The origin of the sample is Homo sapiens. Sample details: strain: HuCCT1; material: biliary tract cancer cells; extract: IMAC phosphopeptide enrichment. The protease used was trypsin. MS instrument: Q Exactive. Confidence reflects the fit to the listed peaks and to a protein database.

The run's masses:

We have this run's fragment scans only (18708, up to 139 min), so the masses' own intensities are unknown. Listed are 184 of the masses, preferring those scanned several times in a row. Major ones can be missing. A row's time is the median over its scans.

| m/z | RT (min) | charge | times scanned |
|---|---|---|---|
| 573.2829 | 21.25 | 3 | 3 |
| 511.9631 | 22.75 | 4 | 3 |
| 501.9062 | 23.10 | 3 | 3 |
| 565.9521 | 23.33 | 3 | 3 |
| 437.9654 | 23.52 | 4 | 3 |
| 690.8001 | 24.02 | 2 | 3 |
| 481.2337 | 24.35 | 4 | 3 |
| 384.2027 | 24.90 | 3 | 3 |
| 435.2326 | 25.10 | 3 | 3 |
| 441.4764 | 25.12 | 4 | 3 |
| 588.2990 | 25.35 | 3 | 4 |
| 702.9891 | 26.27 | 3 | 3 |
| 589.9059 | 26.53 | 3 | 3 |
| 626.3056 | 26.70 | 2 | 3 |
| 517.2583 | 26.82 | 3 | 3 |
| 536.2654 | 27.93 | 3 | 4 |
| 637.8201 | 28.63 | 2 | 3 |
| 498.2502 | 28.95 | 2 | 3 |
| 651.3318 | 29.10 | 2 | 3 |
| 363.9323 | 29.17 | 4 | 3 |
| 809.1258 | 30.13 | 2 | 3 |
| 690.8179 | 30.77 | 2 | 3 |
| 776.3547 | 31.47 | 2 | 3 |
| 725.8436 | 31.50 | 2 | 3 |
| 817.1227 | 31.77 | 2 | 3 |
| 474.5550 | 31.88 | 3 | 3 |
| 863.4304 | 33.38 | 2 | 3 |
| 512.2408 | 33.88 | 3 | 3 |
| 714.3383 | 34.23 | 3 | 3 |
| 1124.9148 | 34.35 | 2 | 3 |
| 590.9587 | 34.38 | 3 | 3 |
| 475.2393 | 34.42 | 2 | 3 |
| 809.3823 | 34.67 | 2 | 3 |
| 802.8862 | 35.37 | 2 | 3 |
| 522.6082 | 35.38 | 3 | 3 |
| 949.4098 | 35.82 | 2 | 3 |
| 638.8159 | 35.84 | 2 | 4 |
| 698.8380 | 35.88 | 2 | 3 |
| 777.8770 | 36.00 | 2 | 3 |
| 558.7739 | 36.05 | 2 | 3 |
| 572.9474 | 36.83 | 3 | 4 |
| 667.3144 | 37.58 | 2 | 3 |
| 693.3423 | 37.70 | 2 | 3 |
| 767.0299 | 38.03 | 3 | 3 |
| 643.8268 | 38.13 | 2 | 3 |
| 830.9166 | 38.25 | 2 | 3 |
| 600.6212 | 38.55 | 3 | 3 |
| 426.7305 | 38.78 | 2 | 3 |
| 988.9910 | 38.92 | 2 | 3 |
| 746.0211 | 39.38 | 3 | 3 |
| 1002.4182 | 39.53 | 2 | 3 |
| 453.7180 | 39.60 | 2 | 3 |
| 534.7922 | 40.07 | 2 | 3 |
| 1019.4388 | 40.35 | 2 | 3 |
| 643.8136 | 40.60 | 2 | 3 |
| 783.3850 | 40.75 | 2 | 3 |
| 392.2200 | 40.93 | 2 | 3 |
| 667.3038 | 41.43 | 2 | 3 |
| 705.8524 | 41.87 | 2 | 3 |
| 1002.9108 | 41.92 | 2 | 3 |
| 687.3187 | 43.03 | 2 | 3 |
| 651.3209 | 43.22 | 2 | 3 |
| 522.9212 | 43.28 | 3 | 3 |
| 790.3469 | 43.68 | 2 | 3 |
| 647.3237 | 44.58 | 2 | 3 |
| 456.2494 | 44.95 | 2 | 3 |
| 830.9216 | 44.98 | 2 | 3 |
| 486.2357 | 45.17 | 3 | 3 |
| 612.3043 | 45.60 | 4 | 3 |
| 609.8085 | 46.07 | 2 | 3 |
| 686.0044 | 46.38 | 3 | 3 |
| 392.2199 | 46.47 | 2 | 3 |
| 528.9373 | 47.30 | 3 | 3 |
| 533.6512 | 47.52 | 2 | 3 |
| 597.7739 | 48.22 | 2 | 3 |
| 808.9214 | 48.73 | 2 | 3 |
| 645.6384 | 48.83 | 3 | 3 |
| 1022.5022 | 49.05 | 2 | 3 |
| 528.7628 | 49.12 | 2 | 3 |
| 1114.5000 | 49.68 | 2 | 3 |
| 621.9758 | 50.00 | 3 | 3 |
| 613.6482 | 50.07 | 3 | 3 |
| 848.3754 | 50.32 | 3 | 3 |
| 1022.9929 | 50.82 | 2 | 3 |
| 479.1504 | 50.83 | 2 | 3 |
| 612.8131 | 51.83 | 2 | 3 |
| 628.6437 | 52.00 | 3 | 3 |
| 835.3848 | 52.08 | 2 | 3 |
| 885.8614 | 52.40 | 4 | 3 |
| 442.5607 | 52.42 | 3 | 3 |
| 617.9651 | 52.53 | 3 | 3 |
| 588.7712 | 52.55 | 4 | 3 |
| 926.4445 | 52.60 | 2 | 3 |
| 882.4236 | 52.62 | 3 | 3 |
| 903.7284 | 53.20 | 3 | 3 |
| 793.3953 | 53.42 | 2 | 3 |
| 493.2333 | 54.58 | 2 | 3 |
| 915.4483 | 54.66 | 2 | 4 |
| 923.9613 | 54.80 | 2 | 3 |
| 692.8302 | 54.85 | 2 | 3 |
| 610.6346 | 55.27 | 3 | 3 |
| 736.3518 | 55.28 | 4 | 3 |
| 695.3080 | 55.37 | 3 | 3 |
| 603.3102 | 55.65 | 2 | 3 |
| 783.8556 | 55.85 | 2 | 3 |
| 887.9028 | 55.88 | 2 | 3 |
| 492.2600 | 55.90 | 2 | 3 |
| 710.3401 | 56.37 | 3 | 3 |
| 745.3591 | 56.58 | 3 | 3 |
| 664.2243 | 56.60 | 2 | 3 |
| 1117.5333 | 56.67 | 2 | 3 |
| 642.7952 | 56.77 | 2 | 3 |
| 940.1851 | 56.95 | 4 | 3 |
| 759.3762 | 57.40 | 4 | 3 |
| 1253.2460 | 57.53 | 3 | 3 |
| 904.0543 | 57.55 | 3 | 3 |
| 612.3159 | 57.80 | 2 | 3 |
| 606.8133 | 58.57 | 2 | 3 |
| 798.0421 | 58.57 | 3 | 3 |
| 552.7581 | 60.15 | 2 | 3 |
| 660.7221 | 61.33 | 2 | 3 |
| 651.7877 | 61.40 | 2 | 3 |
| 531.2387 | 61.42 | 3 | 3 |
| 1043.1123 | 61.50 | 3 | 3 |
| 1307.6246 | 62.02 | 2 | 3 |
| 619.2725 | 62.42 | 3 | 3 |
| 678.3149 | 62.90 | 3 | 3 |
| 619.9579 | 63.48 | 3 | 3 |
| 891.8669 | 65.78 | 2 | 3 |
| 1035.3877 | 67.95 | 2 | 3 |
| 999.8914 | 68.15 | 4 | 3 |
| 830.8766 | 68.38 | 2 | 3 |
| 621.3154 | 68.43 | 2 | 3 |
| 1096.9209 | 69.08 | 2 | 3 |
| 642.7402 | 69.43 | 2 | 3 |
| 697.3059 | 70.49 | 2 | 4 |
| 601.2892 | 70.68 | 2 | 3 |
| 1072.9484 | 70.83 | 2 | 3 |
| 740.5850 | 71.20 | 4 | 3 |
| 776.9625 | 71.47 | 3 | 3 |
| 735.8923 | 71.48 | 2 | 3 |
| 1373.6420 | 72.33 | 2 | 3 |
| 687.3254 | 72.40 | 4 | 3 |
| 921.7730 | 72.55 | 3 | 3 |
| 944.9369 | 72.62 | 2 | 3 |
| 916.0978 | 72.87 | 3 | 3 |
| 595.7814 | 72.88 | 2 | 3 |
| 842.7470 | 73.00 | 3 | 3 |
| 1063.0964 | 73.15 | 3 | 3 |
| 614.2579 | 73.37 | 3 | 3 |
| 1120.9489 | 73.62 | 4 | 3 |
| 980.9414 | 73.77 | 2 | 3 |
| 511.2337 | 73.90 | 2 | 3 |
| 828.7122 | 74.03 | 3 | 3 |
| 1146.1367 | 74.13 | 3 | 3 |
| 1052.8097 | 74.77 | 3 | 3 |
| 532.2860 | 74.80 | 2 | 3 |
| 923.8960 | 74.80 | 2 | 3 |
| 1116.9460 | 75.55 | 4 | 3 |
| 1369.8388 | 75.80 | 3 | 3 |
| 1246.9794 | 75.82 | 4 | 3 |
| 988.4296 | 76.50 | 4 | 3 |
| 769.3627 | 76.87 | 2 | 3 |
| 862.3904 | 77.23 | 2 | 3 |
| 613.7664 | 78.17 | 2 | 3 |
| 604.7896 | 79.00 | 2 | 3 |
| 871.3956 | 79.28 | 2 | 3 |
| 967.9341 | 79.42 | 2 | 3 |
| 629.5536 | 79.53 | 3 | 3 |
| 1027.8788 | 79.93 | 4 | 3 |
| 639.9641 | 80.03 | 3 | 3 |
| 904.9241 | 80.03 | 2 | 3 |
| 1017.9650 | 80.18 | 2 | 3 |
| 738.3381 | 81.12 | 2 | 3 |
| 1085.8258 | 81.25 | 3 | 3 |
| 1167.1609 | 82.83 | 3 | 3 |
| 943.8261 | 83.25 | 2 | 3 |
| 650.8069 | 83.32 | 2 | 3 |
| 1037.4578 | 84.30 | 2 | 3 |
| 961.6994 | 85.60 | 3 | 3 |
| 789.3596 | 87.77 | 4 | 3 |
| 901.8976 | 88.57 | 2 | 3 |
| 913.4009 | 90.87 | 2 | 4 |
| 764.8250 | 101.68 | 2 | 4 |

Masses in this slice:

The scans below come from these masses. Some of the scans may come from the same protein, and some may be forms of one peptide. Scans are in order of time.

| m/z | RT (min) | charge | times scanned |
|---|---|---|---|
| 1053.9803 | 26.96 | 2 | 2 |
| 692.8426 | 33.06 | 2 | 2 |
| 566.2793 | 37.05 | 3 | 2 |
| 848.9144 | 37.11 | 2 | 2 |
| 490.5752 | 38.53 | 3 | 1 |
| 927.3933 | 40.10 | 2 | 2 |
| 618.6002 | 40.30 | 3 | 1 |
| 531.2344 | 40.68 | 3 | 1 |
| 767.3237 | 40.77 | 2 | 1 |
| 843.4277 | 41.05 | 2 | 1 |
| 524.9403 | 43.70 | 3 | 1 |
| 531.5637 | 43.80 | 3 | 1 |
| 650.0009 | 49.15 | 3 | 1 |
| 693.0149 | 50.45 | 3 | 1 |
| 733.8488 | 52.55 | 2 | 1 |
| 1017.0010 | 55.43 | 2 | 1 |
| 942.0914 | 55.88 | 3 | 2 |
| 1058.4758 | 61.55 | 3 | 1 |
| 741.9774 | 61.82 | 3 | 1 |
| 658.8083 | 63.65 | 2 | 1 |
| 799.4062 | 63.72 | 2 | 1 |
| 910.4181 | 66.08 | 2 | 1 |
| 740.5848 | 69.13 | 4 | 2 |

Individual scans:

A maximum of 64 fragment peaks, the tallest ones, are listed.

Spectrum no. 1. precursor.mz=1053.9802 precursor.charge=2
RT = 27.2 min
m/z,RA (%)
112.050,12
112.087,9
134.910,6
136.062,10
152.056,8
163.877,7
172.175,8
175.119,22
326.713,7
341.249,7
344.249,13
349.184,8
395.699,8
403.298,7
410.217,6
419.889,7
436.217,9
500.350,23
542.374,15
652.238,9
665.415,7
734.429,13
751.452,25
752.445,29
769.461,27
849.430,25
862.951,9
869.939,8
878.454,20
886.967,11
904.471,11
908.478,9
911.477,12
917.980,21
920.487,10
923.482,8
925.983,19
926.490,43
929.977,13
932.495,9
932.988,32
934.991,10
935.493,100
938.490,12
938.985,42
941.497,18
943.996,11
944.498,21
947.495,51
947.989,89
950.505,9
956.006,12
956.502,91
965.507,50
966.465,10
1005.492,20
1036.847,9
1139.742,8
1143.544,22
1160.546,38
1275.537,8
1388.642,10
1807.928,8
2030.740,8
Proposed sequence: [TMT6plex]-RRS[Phospho]AS[Phospho]PPPATSSSSSSR
Confidence: 0.85
Fragment matches:
mz,ion
112.087,immonium R-NH3
175.119,y1
349.184,y3
436.217,y4
542.374,b2
849.430,b5-H3PO4
966.465,y10
1143.544,y12-NH3
1160.546,y12

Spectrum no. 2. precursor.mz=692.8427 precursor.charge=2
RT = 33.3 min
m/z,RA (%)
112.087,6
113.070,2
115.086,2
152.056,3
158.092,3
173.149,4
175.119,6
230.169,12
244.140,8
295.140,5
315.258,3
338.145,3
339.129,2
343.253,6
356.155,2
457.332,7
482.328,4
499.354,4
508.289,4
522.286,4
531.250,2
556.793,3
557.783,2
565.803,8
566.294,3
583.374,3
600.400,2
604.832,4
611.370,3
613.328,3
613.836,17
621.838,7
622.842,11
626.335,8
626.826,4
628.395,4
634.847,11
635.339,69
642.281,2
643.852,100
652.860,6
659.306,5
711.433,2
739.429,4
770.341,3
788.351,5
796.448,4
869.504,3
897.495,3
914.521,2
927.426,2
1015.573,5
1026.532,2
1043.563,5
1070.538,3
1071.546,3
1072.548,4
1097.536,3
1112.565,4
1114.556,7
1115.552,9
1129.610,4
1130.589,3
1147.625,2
Proposed sequence: [TMT6plex]-LREQGTES[Phospho]R
Confidence: 0.99
Fragment matches:
mz,ion
112.087,immonium R-NH3
158.092,y1-NH3
175.119,y1
230.169,tag ion
244.140,y2-H3PO4
315.258,a1
343.253,b1
482.328,b2-NH3
499.354,b2
522.286,b7++
531.250,y5-H3PO4
556.793,b8-H3PO4++
600.400,a3
611.370,b3-NH3
628.395,b3
643.852,precursor-H3PO4++
659.306,y6-H3PO4
739.429,b4-NH3
788.351,y7-H3PO4
796.448,b5-NH3
897.495,b6-NH3
914.521,b6
1015.573,a7
1026.532,b7-NH3
1043.563,b7

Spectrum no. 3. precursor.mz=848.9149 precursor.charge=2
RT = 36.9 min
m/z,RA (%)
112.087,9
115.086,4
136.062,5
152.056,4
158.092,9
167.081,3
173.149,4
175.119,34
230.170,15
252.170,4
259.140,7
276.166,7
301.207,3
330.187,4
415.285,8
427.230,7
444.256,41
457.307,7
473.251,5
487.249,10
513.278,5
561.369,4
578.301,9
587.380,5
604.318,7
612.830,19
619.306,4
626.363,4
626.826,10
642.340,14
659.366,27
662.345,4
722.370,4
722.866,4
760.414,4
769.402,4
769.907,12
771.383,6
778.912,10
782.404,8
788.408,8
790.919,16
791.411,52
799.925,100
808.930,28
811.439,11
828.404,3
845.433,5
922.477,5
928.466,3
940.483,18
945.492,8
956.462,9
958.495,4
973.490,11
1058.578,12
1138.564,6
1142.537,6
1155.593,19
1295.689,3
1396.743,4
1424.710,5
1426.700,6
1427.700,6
Proposed sequence: [TMT6plex]-ARSDEGQLS[Phospho]PATR
Confidence: 0.99
Fragment matches:
mz,ion
112.087,immonium R-NH3
158.092,y1-NH3
175.119,y1
230.170,tag ion
259.140,y2-NH3
276.166,y2
301.207,b1
427.230,y4-NH3
444.256,y4
457.307,b2
487.249,b7++
513.278,y5-H3PO4
578.301,b9-H3PO4++
626.363,y6-H3PO4
626.826,b10-H3PO4++
642.340,b4-NH3
659.366,b4
662.345,b11-H3PO4++
760.414,a5
771.383,b5-NH3
788.408,b5
799.925,precursor-H3PO4++
811.439,y8-H3PO4
828.404,b6-NH3
845.433,b6
940.483,y9-H3PO4
945.492,a7
956.462,b7-NH3
973.490,b7
1142.537,y11-H3PO4
1155.593,b9-H3PO4

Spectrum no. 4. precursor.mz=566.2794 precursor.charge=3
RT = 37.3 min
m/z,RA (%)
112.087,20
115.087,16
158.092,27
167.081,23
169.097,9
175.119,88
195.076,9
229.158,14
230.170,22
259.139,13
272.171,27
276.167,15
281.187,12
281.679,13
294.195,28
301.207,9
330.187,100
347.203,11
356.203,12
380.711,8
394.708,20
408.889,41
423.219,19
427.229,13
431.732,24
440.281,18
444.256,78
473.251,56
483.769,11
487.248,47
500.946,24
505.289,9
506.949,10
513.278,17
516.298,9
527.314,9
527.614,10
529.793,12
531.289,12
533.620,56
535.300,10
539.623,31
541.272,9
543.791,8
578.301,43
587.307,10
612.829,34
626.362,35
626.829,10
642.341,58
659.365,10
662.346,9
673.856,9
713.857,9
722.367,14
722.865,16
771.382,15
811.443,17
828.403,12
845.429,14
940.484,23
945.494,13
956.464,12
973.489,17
The same neutral mass as scan 3, at another charge and at about the same time. The peaks in common include scan 3's b1, b4, b6, b7, b7++, y1, y2 and y4.
Proposed sequence: [TMT6plex]-ARSDEGQLS[Phospho]PATR
Confidence: 0.99
Fragment matches:
mz,ion
112.087,immonium R-NH3
158.092,y1-NH3
169.097,PA internal
175.119,y1
229.158,b2++
230.170,tag ion
259.139,y2-NH3
276.167,y2
301.207,b1
330.187,b4++
347.203,y3
394.708,b5++
423.219,b6++
427.229,y4-NH3
440.281,b2-NH3
444.256,y4
487.248,b7++
513.278,y5-H3PO4
527.314,b3-NH3
533.620,precursor-H3PO4+++
543.791,b8++
578.301,b9-H3PO4++
626.362,y6-H3PO4
626.829,b10-H3PO4++
642.341,b4-NH3
659.365,b4
662.346,b11-H3PO4++
771.382,b5-NH3
811.443,y8-H3PO4
828.403,b6-NH3
845.429,b6
940.484,y9-H3PO4
945.494,a7
956.464,b7-NH3
973.489,b7

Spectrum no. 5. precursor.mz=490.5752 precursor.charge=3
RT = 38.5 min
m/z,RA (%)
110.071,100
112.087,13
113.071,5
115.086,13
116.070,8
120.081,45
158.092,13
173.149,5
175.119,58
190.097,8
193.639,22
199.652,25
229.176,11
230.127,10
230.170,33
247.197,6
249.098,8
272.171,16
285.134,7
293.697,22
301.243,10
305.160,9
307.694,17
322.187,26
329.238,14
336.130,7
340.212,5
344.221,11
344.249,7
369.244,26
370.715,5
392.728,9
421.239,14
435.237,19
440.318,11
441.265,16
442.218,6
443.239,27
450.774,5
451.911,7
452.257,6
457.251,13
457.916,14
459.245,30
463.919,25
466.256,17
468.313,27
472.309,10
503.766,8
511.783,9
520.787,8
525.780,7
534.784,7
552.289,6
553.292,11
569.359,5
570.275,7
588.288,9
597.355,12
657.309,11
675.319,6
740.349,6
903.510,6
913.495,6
Proposed sequence: [TMT6plex]-RVET[Phospho]SEHFR
Confidence: 0.65
Competing matches: [TMT6plex]-RVETS[Phospho]EHFR - 0.35
Fragment matches under the best match:
mz,ion
110.071,immonium H
112.087,immonium R-NH3
120.081,immonium F
158.092,y1-NH3
175.119,y1
193.639,b1++
230.127,y3++
230.170,tag ion
285.134,HF internal
305.160,y2-NH3
307.694,b3++
322.187,y2
392.728,b5-H3PO4++
442.218,y3-NH3
457.251,b6-H3PO4++
457.916,precursor-H3PO4+++
459.245,y3
468.313,b2-NH3
525.780,b7-H3PO4++
570.275,y4-H2O
588.288,y4
597.355,b3-NH3
657.309,y5-H2O
675.319,y5
913.495,b6-H3PO4

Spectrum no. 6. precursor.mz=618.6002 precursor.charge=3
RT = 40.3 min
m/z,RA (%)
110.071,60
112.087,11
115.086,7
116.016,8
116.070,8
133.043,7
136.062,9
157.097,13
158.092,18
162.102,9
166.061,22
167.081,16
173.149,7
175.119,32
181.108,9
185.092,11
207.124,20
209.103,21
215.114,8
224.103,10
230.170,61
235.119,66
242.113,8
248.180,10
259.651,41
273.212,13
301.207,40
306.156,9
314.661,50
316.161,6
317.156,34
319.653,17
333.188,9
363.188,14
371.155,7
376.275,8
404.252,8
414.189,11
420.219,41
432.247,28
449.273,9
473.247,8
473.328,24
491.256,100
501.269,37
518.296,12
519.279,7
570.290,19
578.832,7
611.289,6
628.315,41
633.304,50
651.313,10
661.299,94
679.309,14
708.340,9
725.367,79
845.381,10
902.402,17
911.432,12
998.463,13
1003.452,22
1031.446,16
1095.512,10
Proposed sequence: [TMT6plex]-AMS[Phospho]C[Carbamidomethyl]PSGEPHASTGR
Confidence: 0.70
Competing matches: [TMT6plex]-AMSC[Carbamidomethyl]PS[Phospho]GEPHASTGR - 0.30
Fragment matches under the best match:
mz,ion
110.071,immonium H
112.087,immonium R-NH3
133.043,immonium C(cam)
157.097,PS-CO internal
158.092,y1-NH3
167.081,PS-H2O internal
175.119,y1
181.108,HA-CO internal
185.092,PS internal
207.124,PH-CO internal
209.103,HA internal
215.114,y2-NH3
224.103,PSG-H2O internal
230.170,tag ion
235.119,PH internal
242.113,PSG internal
273.212,a1
301.207,b1
306.156,PHA internal
314.661,y6++
316.161,y3-NH3
333.188,y3
363.188,y7++
371.155,PSGE internal
404.252,a2
420.219,y4
432.247,b2
473.247,y5-H2O
491.256,y5
501.269,b3-H3PO4
611.289,y6-NH3
628.315,y6
661.299,b4-H3PO4
708.340,y7-NH3
725.367,y7
845.381,b6-H3PO4
902.402,b7-H3PO4
911.432,y9
998.463,y10
1031.446,b8-H3PO4
1095.512,y11

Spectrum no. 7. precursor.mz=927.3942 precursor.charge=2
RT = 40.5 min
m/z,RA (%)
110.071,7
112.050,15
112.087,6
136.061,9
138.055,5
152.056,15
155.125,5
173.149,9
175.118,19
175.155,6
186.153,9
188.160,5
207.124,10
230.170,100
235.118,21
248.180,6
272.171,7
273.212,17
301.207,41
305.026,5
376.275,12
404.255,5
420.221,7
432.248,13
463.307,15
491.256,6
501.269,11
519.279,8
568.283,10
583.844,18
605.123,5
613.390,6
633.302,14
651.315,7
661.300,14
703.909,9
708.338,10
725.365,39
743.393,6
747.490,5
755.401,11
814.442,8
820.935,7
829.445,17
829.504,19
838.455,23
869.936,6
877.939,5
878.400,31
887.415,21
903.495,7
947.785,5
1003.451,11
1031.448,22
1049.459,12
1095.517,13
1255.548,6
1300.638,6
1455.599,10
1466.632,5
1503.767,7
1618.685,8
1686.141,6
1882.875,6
Proposed sequence: [TMT6plex]-AMS[Phospho]C[Carbamidomethyl]PSGEPHASTGR
Confidence: 0.98
Fragment matches:
mz,ion
110.071,immonium H
112.087,immonium R-NH3
175.118,y1
230.170,tag ion
273.212,a1
301.207,b1
404.255,a2
420.221,y4
432.248,b2
491.256,y5
501.269,b3-H3PO4
661.300,b4-H3PO4
708.338,y7-NH3
725.365,y7
878.400,precursor-H3PO4++
1031.448,b8-H3PO4
1095.517,y11
1255.548,y12
1455.599,y14-H3PO4

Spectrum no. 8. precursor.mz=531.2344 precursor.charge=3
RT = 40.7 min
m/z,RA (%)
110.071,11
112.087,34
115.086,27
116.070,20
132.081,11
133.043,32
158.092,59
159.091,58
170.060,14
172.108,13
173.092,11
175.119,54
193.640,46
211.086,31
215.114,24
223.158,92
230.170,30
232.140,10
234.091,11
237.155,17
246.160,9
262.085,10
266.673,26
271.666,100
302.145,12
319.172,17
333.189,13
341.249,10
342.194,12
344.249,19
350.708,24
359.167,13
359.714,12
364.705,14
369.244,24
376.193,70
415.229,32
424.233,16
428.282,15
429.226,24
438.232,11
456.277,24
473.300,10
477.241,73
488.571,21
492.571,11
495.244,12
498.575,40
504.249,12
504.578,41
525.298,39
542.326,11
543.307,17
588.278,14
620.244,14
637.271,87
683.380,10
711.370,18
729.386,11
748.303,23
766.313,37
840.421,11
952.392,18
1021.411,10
Proposed sequence: [TMT6plex]-RSS[Phospho]WEC[Carbamidomethyl]TGSGR
Confidence: 0.99
Fragment matches:
mz,ion
112.087,immonium R-NH3
133.043,immonium C(cam)
158.092,y1-NH3
159.091,immonium W
175.119,y1
193.640,b1++
215.114,y2-NH3
230.170,tag ion
232.140,y2
234.091,C[Carbamidomethyl]T-CO internal
237.155,b2++
262.085,C[Carbamidomethyl]T internal
271.666,b3-H3PO4++
302.145,y3-NH3
319.172,y3
359.167,y4-NH3
364.705,b4-H3PO4++
376.193,y4
429.226,b5-H3PO4++
456.277,b2-NH3
473.300,b2
477.241,y5
498.575,precursor-H3PO4+++
542.326,b3-H3PO4
588.278,b8-H3PO4++
620.244,y6-NH3
637.271,y6
748.303,y7-H2O
766.313,y7
952.392,y8
1021.411,y9-H3PO4

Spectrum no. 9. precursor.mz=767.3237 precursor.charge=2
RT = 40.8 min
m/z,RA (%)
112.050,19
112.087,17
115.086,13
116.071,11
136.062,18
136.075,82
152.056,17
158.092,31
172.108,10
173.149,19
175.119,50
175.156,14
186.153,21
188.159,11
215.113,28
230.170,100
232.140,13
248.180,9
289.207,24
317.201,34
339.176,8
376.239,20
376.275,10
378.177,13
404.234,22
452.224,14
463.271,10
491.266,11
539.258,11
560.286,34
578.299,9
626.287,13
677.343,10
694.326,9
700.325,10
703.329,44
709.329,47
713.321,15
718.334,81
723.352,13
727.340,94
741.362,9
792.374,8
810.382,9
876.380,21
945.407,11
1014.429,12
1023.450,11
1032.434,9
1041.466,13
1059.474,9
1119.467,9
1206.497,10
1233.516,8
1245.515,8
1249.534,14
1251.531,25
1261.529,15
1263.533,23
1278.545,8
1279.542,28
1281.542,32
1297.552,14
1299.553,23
Proposed sequence: [TMT6plex]-SSSS[Phospho]YSSSGYGR
Confidence: 0.70
Competing matches: [TMT6plex]-SSSSYS[Phospho]SSGYGR - 0.25
Fragment matches under the best match:
mz,ion
112.087,immonium R-NH3
136.075,immonium Y
158.092,y1-NH3
175.119,y1
215.113,y2-NH3
230.170,tag ion
232.140,y2
289.207,a1
317.201,b1
376.239,a2
378.177,y3-NH3
404.234,b2
452.224,y4
463.271,a3
491.266,b3
539.258,y5
560.286,b4-H3PO4
626.287,y6
713.321,y7
718.334,precursor-H3PO4++
723.352,b5-H3PO4
810.382,b6-H3PO4
876.380,y8
945.407,y9-H3PO4
1032.434,y10-H3PO4
1041.466,b9-H3PO4
1119.467,y11-H3PO4

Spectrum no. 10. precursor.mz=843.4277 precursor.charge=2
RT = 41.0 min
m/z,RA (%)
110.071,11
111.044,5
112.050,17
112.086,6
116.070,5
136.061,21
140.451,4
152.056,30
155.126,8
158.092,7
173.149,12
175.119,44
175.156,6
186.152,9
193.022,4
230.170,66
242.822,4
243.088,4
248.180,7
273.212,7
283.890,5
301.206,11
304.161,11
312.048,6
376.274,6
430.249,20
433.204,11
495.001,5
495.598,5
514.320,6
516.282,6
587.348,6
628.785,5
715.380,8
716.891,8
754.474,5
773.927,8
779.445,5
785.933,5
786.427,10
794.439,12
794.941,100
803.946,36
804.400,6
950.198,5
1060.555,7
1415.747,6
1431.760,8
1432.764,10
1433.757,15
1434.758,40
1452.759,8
Proposed sequence: [TMT6plex]-AEVGEK[TMT6plex]T[Phospho]EER
Confidence: 0.99
Fragment matches:
mz,ion
112.086,immonium R-NH3
158.092,y1-NH3
175.119,y1
230.170,tag ion
273.212,a1
301.206,b1
304.161,y2
430.249,b2
433.204,y3
715.380,b5
794.439,precursor-H3PO4++

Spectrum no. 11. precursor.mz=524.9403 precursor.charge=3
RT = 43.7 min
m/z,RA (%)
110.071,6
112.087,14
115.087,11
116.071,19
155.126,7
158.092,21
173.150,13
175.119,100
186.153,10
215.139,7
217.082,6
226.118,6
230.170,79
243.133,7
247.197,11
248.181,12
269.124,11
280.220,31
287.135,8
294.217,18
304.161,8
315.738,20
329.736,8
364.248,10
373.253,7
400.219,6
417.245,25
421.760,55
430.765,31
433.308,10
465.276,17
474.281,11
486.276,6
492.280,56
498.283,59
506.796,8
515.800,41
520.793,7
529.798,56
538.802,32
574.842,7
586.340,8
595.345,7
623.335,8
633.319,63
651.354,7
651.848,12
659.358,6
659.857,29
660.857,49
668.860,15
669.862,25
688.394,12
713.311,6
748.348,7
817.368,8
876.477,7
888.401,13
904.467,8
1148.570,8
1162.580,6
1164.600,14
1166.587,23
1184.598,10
Proposed sequence: [TMT6plex]-K[TMT6plex]AS[Phospho]DSELER
Confidence: 0.99
Fragment matches:
mz,ion
112.087,immonium R-NH3
158.092,y1-NH3
175.119,y1
230.170,tag ion
287.135,y2-NH3
294.217,b1++
304.161,y2
329.736,b2++
364.248,b3-H3PO4++
400.219,y3-NH3
417.245,y3
421.760,b4-H3PO4++
465.276,b5-H3PO4++
492.280,precursor-H3PO4+++
529.798,b6-H3PO4++
586.340,b7-H3PO4++
633.319,y5
748.348,y6
817.368,y7-H3PO4
888.401,y8-H3PO4

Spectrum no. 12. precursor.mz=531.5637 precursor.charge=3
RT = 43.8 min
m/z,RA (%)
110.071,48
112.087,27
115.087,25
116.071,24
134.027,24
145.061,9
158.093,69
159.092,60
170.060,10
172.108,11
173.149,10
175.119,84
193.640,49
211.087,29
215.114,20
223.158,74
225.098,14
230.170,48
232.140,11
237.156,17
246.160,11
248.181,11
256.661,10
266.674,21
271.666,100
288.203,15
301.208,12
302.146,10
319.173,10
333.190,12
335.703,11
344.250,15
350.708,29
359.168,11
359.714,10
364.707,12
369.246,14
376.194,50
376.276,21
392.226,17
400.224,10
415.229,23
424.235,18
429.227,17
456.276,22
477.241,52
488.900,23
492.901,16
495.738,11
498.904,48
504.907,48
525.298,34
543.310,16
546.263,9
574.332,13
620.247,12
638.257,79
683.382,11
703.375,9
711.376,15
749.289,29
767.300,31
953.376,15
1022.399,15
Proposed sequence: [TMT6plex]-RSS[Phospho]WEC[Carbamidomethyl]TGSGR isolated at M+1
Confidence: 0.70
Competing matches: [TMT6plex]-RS[Phospho]SWEC[Carbamidomethyl]TGSGR isolated at M+1 - 0.05
Fragment matches under the best match:
mz,ion
112.087,immonium R-NH3
158.093,y1-NH3
159.092,immonium W
175.119,y1
193.640,b1++
215.114,y2-NH3
230.170,tag ion
232.140,y2
237.156,b2++
271.666,b3-H3PO4++
302.146,y3-NH3
319.173,y3
359.168,y4-NH3
364.707,b4-H3PO4++
376.194,y4
429.227,b5-H3PO4++
456.276,b2-NH3
477.241,y5
620.247,y6-NH3
749.289,y7-NH3

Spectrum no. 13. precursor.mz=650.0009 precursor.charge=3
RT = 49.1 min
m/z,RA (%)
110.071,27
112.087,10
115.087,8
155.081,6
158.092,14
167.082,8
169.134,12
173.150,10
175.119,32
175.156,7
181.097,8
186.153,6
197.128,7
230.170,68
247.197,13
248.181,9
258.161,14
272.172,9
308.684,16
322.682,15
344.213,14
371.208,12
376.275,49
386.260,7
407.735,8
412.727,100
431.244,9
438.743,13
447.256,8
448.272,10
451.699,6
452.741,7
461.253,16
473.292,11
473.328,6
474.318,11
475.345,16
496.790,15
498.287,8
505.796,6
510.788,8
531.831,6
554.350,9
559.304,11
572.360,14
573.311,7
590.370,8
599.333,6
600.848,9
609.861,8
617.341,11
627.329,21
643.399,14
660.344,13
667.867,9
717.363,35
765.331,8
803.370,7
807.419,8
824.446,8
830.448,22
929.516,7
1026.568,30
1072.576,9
Proposed sequence: [TMT6plex]-EREPT[Phospho]PVLGSGAAAAGR
Confidence: 0.99
Fragment matches:
mz,ion
112.087,immonium R-NH3
158.092,y1-NH3
169.134,PV-CO internal
175.119,y1
197.128,PV internal
230.170,tag ion
258.161,b2++
322.682,b3++
371.208,b4++
412.727,b5-H3PO4++
461.253,b6-H3PO4++
498.287,b2-NH3
510.788,b7-H3PO4++
573.311,y7
617.341,precursor-H3PO4+++
627.329,b3-NH3
660.344,y8
667.867,b11-H3PO4++
717.363,y9
824.446,b5-H3PO4
830.448,y10
929.516,y11
1026.568,y12

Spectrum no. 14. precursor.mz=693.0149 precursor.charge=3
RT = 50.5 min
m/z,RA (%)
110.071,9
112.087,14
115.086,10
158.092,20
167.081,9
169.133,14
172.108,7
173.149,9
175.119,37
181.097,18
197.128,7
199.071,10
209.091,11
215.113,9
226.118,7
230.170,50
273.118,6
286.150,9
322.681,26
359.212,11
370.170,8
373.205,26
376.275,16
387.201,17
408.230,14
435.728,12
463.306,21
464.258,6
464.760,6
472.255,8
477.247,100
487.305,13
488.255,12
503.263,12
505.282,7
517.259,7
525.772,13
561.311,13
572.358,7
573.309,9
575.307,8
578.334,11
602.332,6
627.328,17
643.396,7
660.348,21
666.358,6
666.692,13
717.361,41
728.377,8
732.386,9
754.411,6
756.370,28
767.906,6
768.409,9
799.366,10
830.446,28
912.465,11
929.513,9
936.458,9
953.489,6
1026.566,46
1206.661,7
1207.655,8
Against scan 13, the neutral mass is about 129.04 Da heavier. Shared peaks include that scan's y1, y7, y9, y10, y11 and y12. Shifted by that mass, divided by the ion's charge: scan 13's b2++ to 322.681 (b3++ here), b3++ to 387.201 (b4++ here), b4++ to 435.728 (b5++ here).
Proposed sequence: [TMT6plex]-EEREPT[Phospho]PVLGSGAAAAGR
Confidence: 0.99
Fragment matches:
mz,ion
112.087,immonium R-NH3
158.092,y1-NH3
169.133,PV-CO internal
175.119,y1
197.128,PV internal
215.113,y2-NH3
230.170,tag ion
273.118,GSGA internal
286.150,y3-NH3
322.681,b3++
359.212,b1
387.201,b4++
435.728,b5++
477.247,b6-H3PO4++
488.255,b2
525.772,b7-H3PO4++
573.309,y7
575.307,b8-H3PO4++
627.328,b3-NH3
717.361,y9
732.386,b12-H3PO4++
756.370,b4-NH3
767.906,b13-H3PO4++
768.409,b13-H3PO4++ 13C
830.446,y10
929.513,y11
953.489,b6-H3PO4
1026.566,y12
1206.661,y14-H3PO4
1207.655,y14-H3PO4 13C

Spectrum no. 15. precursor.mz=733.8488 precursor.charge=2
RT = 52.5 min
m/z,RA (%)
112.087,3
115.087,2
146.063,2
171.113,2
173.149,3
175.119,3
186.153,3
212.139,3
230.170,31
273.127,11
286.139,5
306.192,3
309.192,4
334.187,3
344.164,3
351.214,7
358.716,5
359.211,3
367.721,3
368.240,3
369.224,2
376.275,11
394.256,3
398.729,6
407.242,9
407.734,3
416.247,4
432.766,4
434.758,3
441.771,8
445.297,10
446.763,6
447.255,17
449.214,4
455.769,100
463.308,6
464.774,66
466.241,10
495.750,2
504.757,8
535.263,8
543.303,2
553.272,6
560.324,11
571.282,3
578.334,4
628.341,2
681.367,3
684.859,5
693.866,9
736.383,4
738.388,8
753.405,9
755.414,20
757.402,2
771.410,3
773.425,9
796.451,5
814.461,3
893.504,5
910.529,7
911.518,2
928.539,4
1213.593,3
Proposed sequence: [Acetyl]-MVADPPRDS[Phospho]K[TMT6plex]
Confidence: 0.90
Fragment matches:
mz,ion
112.087,immonium R-NH3
146.063,a1
230.170,tag ion
273.127,b2
286.139,VAD internal
344.164,b3
351.214,PPR internal
376.275,y1
407.242,y5-H3PO4++
445.297,y2-H3PO4
455.769,y6-H3PO4++
466.241,DPPR internal
495.750,y6-H2O++
504.757,y6++
553.272,y7-H2O++
560.324,y3-H3PO4
684.859,precursor-H3PO4++
910.529,y6-H3PO4

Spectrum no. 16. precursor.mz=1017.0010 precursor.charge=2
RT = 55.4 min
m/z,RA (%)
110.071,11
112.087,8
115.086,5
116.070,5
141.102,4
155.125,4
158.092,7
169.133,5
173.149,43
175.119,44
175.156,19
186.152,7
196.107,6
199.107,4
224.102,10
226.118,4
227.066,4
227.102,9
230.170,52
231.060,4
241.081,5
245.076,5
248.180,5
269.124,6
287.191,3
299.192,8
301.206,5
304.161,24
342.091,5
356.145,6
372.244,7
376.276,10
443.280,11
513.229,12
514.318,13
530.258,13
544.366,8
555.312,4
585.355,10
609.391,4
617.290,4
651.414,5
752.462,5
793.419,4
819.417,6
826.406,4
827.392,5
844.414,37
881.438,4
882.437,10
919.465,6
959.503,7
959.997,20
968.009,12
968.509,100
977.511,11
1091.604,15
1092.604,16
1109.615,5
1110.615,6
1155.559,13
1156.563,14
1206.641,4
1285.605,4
Proposed sequence: [TMT6plex]-S[Phospho]PVREPVDNLSPEER
Confidence: 0.99
Fragment matches:
mz,ion
112.087,immonium R-NH3
158.092,y1-NH3
175.119,y1
230.170,tag ion
304.161,y2
356.145,PEE internal
513.229,y4-NH3
530.258,y4
617.290,y5
651.414,b4-H3PO4
826.406,y7-H2O
827.392,y7-NH3
844.414,y7
968.009,precursor-H3PO4++
1091.604,b8-H3PO4
1092.604,b8-H3PO4 13C
1155.559,y10
1156.563,y10 13C
1285.605,b9-H2O

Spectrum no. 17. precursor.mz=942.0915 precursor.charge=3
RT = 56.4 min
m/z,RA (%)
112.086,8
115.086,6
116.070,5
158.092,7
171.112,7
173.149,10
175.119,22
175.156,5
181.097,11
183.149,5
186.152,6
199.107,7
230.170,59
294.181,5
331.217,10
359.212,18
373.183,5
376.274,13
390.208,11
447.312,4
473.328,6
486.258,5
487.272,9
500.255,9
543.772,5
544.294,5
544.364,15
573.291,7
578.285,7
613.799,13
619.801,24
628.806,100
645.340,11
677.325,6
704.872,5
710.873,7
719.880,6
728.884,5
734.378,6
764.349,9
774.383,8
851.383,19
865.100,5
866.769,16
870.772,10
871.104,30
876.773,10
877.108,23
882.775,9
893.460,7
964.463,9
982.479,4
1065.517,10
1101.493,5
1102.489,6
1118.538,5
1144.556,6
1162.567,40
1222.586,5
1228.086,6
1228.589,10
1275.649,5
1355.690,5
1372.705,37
Proposed sequence: [TMT6plex]-EQGTES[Phospho]RSST[Phospho]PLPTISSSAENTR
Confidence: 0.65
Competing matches: [TMT6plex]-EQGTES[Phospho]RSS[Phospho]TPLPTISSSAENTR - 0.25; [TMT6plex]-EQGTES[Phospho]RS[Phospho]STPLPTISSSAENTR - 0.05
Fragment matches under the best match:
mz,ion
112.086,immonium R-NH3
158.092,y1-NH3
175.119,y1
230.170,tag ion
331.217,a1
359.212,b1
373.183,y3-NH3
390.208,y3
486.258,PTISS internal
487.272,b2
500.255,b7-H3PO4++
543.772,b8-H3PO4++
544.294,b3
573.291,PTISSS internal
645.340,b4
677.325,y6
764.349,y7
774.383,b5
851.383,y8
893.460,y17-H3PO4++
964.463,y9
1065.517,y10
1144.556,y11-H2O
1162.567,y11
1275.649,y12
1355.690,y13-NH3
1372.705,y13

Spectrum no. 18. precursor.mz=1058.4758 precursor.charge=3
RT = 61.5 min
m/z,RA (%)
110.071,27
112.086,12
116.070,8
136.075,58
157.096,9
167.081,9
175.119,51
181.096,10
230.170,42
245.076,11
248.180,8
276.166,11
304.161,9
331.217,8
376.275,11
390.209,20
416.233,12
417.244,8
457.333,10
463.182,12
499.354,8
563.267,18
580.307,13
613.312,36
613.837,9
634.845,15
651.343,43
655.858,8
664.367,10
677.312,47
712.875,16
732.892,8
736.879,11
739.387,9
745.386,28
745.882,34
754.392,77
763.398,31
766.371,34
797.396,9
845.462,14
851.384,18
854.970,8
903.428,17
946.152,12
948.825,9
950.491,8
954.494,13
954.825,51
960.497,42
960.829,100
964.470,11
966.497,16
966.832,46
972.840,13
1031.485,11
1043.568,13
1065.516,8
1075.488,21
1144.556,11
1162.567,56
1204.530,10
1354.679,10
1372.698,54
Proposed sequence: [TMT6plex]-LREQGTES[Phospho]RSS[Phospho]T[Phospho]PLPTISSSAENTR
Confidence: 0.40
Competing matches: [TMT6plex]-LREQGTES[Phospho]RS[Phospho]ST[Phospho]PLPTISSSAENTR - 0.35; [TMT6plex]-LREQGTESRS[Phospho]S[Phospho]T[Phospho]PLPTISSSAENTR - 0.05; [TMT6plex]-LREQGTES[Phospho]RS[Phospho]S[Phospho]TPLPTISSSAENTR - 0.05
Fragment matches under the best match:
mz,ion
112.086,immonium R-NH3
175.119,y1
230.170,tag ion
276.166,y2
390.209,y3
499.354,b2
634.845,b9-H3PO4++
851.384,y8
964.470,y9
1043.568,b7
1065.516,y10
1144.556,y11-H2O
1162.567,y11
1372.698,y13

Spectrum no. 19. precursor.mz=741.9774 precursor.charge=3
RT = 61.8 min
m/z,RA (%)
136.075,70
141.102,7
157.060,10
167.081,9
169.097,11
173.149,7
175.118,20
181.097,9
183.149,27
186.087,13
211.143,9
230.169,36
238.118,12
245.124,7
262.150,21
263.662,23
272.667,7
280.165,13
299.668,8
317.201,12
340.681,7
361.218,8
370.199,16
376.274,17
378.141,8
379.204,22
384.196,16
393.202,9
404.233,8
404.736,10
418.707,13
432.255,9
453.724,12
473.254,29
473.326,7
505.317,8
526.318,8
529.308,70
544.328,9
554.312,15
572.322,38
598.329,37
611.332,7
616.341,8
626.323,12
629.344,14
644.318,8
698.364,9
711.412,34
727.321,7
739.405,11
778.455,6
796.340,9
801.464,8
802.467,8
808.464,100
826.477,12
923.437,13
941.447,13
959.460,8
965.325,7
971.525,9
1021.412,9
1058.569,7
Proposed sequence: [TMT6plex]-SSS[Phospho]VGS[Phospho]SSSYPIS[Phospho]PAVSR
Confidence: 0.45
Competing matches: [TMT6plex]-SSS[Phospho]VGSSS[Phospho]SYPIS[Phospho]PAVSR - 0.25; [TMT6plex]-SSS[Phospho]VGSS[Phospho]SSYPIS[Phospho]PAVSR - 0.20; [TMT6plex]-SSS[Phospho]VGSSSS[Phospho]YPIS[Phospho]PAVSR - 0.05
Fragment matches under the best match:
mz,ion
136.075,immonium Y
141.102,PA-CO internal
169.097,PA internal
175.118,y1
183.149,PI-CO internal
211.143,PI internal
230.169,tag ion
245.124,y2-NH3
262.150,y2
299.668,y6-H3PO4++
317.201,b1
361.218,y3
378.141,PIS[Phospho] internal
404.233,b2
404.736,y8-H3PO4++
432.255,y4
453.724,y8++
473.254,b3-H3PO4
529.308,y5
572.322,b4-H3PO4
598.329,y6-H3PO4
629.344,b5-H3PO4
711.412,y7-H3PO4
727.321,b5
796.340,b6-H3PO4
808.464,y8-H3PO4
971.525,y9-H3PO4
1058.569,y10-H3PO4

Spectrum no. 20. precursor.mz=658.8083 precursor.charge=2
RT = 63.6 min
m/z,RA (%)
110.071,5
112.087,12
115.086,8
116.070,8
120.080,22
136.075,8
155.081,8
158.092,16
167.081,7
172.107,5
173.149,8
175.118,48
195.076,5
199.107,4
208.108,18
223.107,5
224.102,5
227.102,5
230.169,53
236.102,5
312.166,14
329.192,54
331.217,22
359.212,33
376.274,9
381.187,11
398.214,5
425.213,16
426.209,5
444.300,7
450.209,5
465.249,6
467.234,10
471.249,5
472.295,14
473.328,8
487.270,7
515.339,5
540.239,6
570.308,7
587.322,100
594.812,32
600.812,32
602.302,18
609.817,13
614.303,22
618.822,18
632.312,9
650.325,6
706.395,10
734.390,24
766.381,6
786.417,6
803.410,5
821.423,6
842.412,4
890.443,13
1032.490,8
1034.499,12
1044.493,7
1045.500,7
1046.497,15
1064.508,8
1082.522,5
Proposed sequence: [TMT6plex]-ELDFSS[Phospho]PGR
Confidence: 0.98
Fragment matches:
mz,ion
112.087,immonium R-NH3
120.080,immonium F
155.081,PG internal
158.092,y1-NH3
175.118,y1
230.169,tag ion
312.166,y3-NH3
329.192,y3
331.217,a1
359.212,b1
398.214,y4-H3PO4
444.300,a2
472.295,b2
587.322,b3
609.817,precursor-H3PO4++
632.312,y6-H3PO4
706.395,a4
734.390,b4
803.410,b5-H2O
821.423,b5
890.443,b6-H3PO4

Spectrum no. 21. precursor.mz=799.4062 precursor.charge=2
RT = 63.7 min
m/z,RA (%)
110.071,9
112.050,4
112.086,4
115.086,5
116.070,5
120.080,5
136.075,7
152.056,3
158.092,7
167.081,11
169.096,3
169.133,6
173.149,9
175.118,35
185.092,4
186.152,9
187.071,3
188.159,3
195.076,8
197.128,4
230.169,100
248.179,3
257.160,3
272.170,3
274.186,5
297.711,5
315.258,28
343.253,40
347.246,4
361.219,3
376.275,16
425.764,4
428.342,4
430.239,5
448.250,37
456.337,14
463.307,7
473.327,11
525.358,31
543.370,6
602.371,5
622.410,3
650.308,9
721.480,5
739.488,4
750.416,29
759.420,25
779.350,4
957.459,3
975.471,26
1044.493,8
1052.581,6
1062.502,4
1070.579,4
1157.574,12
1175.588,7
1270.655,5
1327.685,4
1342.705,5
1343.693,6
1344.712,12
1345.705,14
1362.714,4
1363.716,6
Proposed sequence: [TMT6plex]-IIS[Phospho]PVESDSSVR
Confidence: 0.99
Fragment matches:
mz,ion
112.086,immonium R-NH3
158.092,y1-NH3
169.133,PV-CO internal
175.118,y1
197.128,PV internal
230.169,tag ion
257.160,y2-NH3
274.186,y2
315.258,a1
343.253,b1
361.219,y3
428.342,a2
430.239,y4-H2O
448.250,y4
456.337,b2
525.358,b3-H3PO4
622.410,b4-H3PO4
650.308,y6
721.480,b5-H3PO4
750.416,precursor-H3PO4++
779.350,y7
957.459,y9-H2O
975.471,y9
1044.493,y10-H3PO4
1052.581,b8-H3PO4
1157.574,y11-H3PO4

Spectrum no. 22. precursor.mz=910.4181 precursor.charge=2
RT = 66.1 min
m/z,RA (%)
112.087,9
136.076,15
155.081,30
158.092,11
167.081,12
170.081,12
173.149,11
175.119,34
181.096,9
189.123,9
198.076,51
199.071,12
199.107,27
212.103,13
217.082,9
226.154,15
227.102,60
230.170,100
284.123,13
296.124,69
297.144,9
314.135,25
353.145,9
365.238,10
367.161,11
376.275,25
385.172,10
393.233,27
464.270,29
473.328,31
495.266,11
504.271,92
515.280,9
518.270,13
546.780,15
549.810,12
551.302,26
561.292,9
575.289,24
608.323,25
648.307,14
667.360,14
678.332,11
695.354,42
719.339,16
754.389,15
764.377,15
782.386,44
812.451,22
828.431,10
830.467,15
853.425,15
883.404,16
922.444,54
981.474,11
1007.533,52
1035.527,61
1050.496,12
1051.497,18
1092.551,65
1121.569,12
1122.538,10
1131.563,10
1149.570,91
Proposed sequence: [TMT6plex]-YASGSSAS[Phospho]LGGPESAVA
Confidence: 0.99
Fragment matches:
mz,ion
136.076,immonium Y
189.123,y2
212.103,GGP internal
230.170,tag ion
284.123,GPE internal
296.124,PES-H2O internal
314.135,PES internal
365.238,a1
385.172,PESA internal
393.233,b1
464.270,b2
551.302,b3
608.323,b4
667.360,a5
695.354,b5
754.389,a6
764.377,b6-H2O
782.386,b6
853.425,b7
922.444,b8-H3PO4
1035.527,b9-H3PO4
1092.551,b10-H3PO4
1149.570,b11-H3PO4

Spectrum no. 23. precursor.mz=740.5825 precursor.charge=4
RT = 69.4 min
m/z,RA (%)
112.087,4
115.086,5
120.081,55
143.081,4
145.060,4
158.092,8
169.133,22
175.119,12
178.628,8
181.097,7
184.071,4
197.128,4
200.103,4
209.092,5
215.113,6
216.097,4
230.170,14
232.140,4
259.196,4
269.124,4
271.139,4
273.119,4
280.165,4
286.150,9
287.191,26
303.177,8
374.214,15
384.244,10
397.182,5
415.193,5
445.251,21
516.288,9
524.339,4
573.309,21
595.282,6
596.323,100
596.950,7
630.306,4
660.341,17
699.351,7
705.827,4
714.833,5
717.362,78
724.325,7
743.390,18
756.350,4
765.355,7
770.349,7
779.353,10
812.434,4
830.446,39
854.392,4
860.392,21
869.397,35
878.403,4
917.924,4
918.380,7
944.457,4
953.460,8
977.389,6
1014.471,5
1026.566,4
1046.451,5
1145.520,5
Proposed sequence: [TMT6plex]-GPPDFSS[Phospho]DEEREPT[Phospho]PVLGSGAAAAGR
Confidence: 0.50
Competing matches: [TMT6plex]-GPPDFS[Phospho]SDEEREPT[Phospho]PVLGSGAAAAGR - 0.50
Fragment matches under the best match:
mz,ion
112.087,immonium R-NH3
115.086,AA-CO internal
120.081,immonium F
143.081,AA internal
145.060,GS internal
158.092,y1-NH3
169.133,PV-CO internal
175.119,y1
197.128,PV internal
200.103,GAA internal
215.113,y2-NH3
216.097,SGA internal
230.170,tag ion
232.140,y2
259.196,a1
271.139,GAAA internal
273.119,GSGA internal
286.150,y3-NH3
287.191,b1
303.177,y3
374.214,y4
384.244,b2
397.182,EER-H2O internal
415.193,EER internal
445.251,y5
516.288,y6
573.309,y7
596.323,b4
660.341,y8
699.351,y9-H2O
714.833,b11-H3PO4++
717.362,y9
743.390,b5
779.353,b12-H3PO4++
812.434,y10-H2O
830.446,y10
918.380,b14-H3PO4++
1014.471,b8-H3PO4
1026.566,y12

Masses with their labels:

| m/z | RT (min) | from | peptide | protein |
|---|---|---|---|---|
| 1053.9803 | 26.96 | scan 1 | [TMT6plex]-RRS[Phospho]AS[Phospho]PPPATSSSSSSR | SCAF1 |
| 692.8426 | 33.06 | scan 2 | [TMT6plex]-LREQGTES[Phospho]R | TMPO |
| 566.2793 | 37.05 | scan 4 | [TMT6plex]-ARSDEGQLS[Phospho]PATR | PLEC |
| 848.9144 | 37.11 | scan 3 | [TMT6plex]-ARSDEGQLS[Phospho]PATR | PLEC |
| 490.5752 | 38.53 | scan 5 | [TMT6plex]-RVET[Phospho]SEHFR (site uncertain) | TMPO |
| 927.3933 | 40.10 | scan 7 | [TMT6plex]-AMS[Phospho]C[Carbamidomethyl]PSGEPHASTGR | EXPH5 |
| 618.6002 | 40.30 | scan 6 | [TMT6plex]-AMS[Phospho]C[Carbamidomethyl]PSGEPHASTGR (site uncertain) | EXPH5 |
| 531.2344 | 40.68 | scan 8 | [TMT6plex]-RSS[Phospho]WEC[Carbamidomethyl]TGSGR | EXPH5 |
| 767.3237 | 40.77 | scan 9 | [TMT6plex]-SSSS[Phospho]YSSSGYGR (site uncertain) | PLEC |
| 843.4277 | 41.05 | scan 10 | [TMT6plex]-AEVGEK[TMT6plex]T[Phospho]EER | TMPO |
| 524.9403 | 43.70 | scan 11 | [TMT6plex]-K[TMT6plex]AS[Phospho]DSELER | PLEC |
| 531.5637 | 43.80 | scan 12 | [TMT6plex]-RSS[Phospho]WEC[Carbamidomethyl]TGSGR isolated at M+1 (uncertain) | EXPH5, if the peptide is right |
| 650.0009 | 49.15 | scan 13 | [TMT6plex]-EREPT[Phospho]PVLGSGAAAAGR | TMPO |
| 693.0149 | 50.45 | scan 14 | [TMT6plex]-EEREPT[Phospho]PVLGSGAAAAGR | TMPO |
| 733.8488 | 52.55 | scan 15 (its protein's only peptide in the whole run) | [Acetyl]-MVADPPRDS[Phospho]K[TMT6plex] | SLC1A5 (rests on one peptide) |
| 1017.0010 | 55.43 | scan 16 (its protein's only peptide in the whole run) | [TMT6plex]-S[Phospho]PVREPVDNLSPEER | RBM23 (rests on one peptide) |
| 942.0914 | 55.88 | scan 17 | [TMT6plex]-EQGTES[Phospho]RSST[Phospho]PLPTISSSAENTR (site uncertain) | TMPO |
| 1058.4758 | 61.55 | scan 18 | [TMT6plex]-LREQGTES[Phospho]RSS[Phospho]T[Phospho]PLPTISSSAENTR (site uncertain) | TMPO |
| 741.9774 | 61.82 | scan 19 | [TMT6plex]-SSS[Phospho]VGS[Phospho]SSSYPIS[Phospho]PAVSR (site uncertain) | PLEC |
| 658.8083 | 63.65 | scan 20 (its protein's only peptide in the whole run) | [TMT6plex]-ELDFSS[Phospho]PGR | C2CD3 (rests on one peptide) |
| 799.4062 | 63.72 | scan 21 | [TMT6plex]-IIS[Phospho]PVESDSSVR | EXPH5 |
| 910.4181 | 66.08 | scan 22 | [TMT6plex]-YASGSSAS[Phospho]LGGPESAVA | PLEC |
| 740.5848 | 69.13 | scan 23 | [TMT6plex]-GPPDFSS[Phospho]DEEREPT[Phospho]PVLGSGAAAAGR (site uncertain) | TMPO |

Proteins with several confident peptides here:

- Scans 2, 5, 10, 13, 14, 17, 18 and 23: 8 peptides of Lamina-associated polypeptide 2, isoforms beta/gamma (TMPO, P42167). These scans cover residues 61-86, 149-173, 261-269 and 329-338 of its 454 residues.
- Scans 3, 4, 9, 11, 19 and 22: 5 peptides of Plectin (PLEC, Q15149). These scans cover residues 712-724, 2037-2045, 4384-4401, 4655-4666 and 4668-4684 of its 4684 residues.
- Scans 6, 7, 8 and 21: 3 peptides of Exophilin-5 (EXPH5, Q8NEV8). These scans cover residues 1122-1136, 1160-1171 and 1442-1452 of its 1989 residues. Scan 12 may belong here too.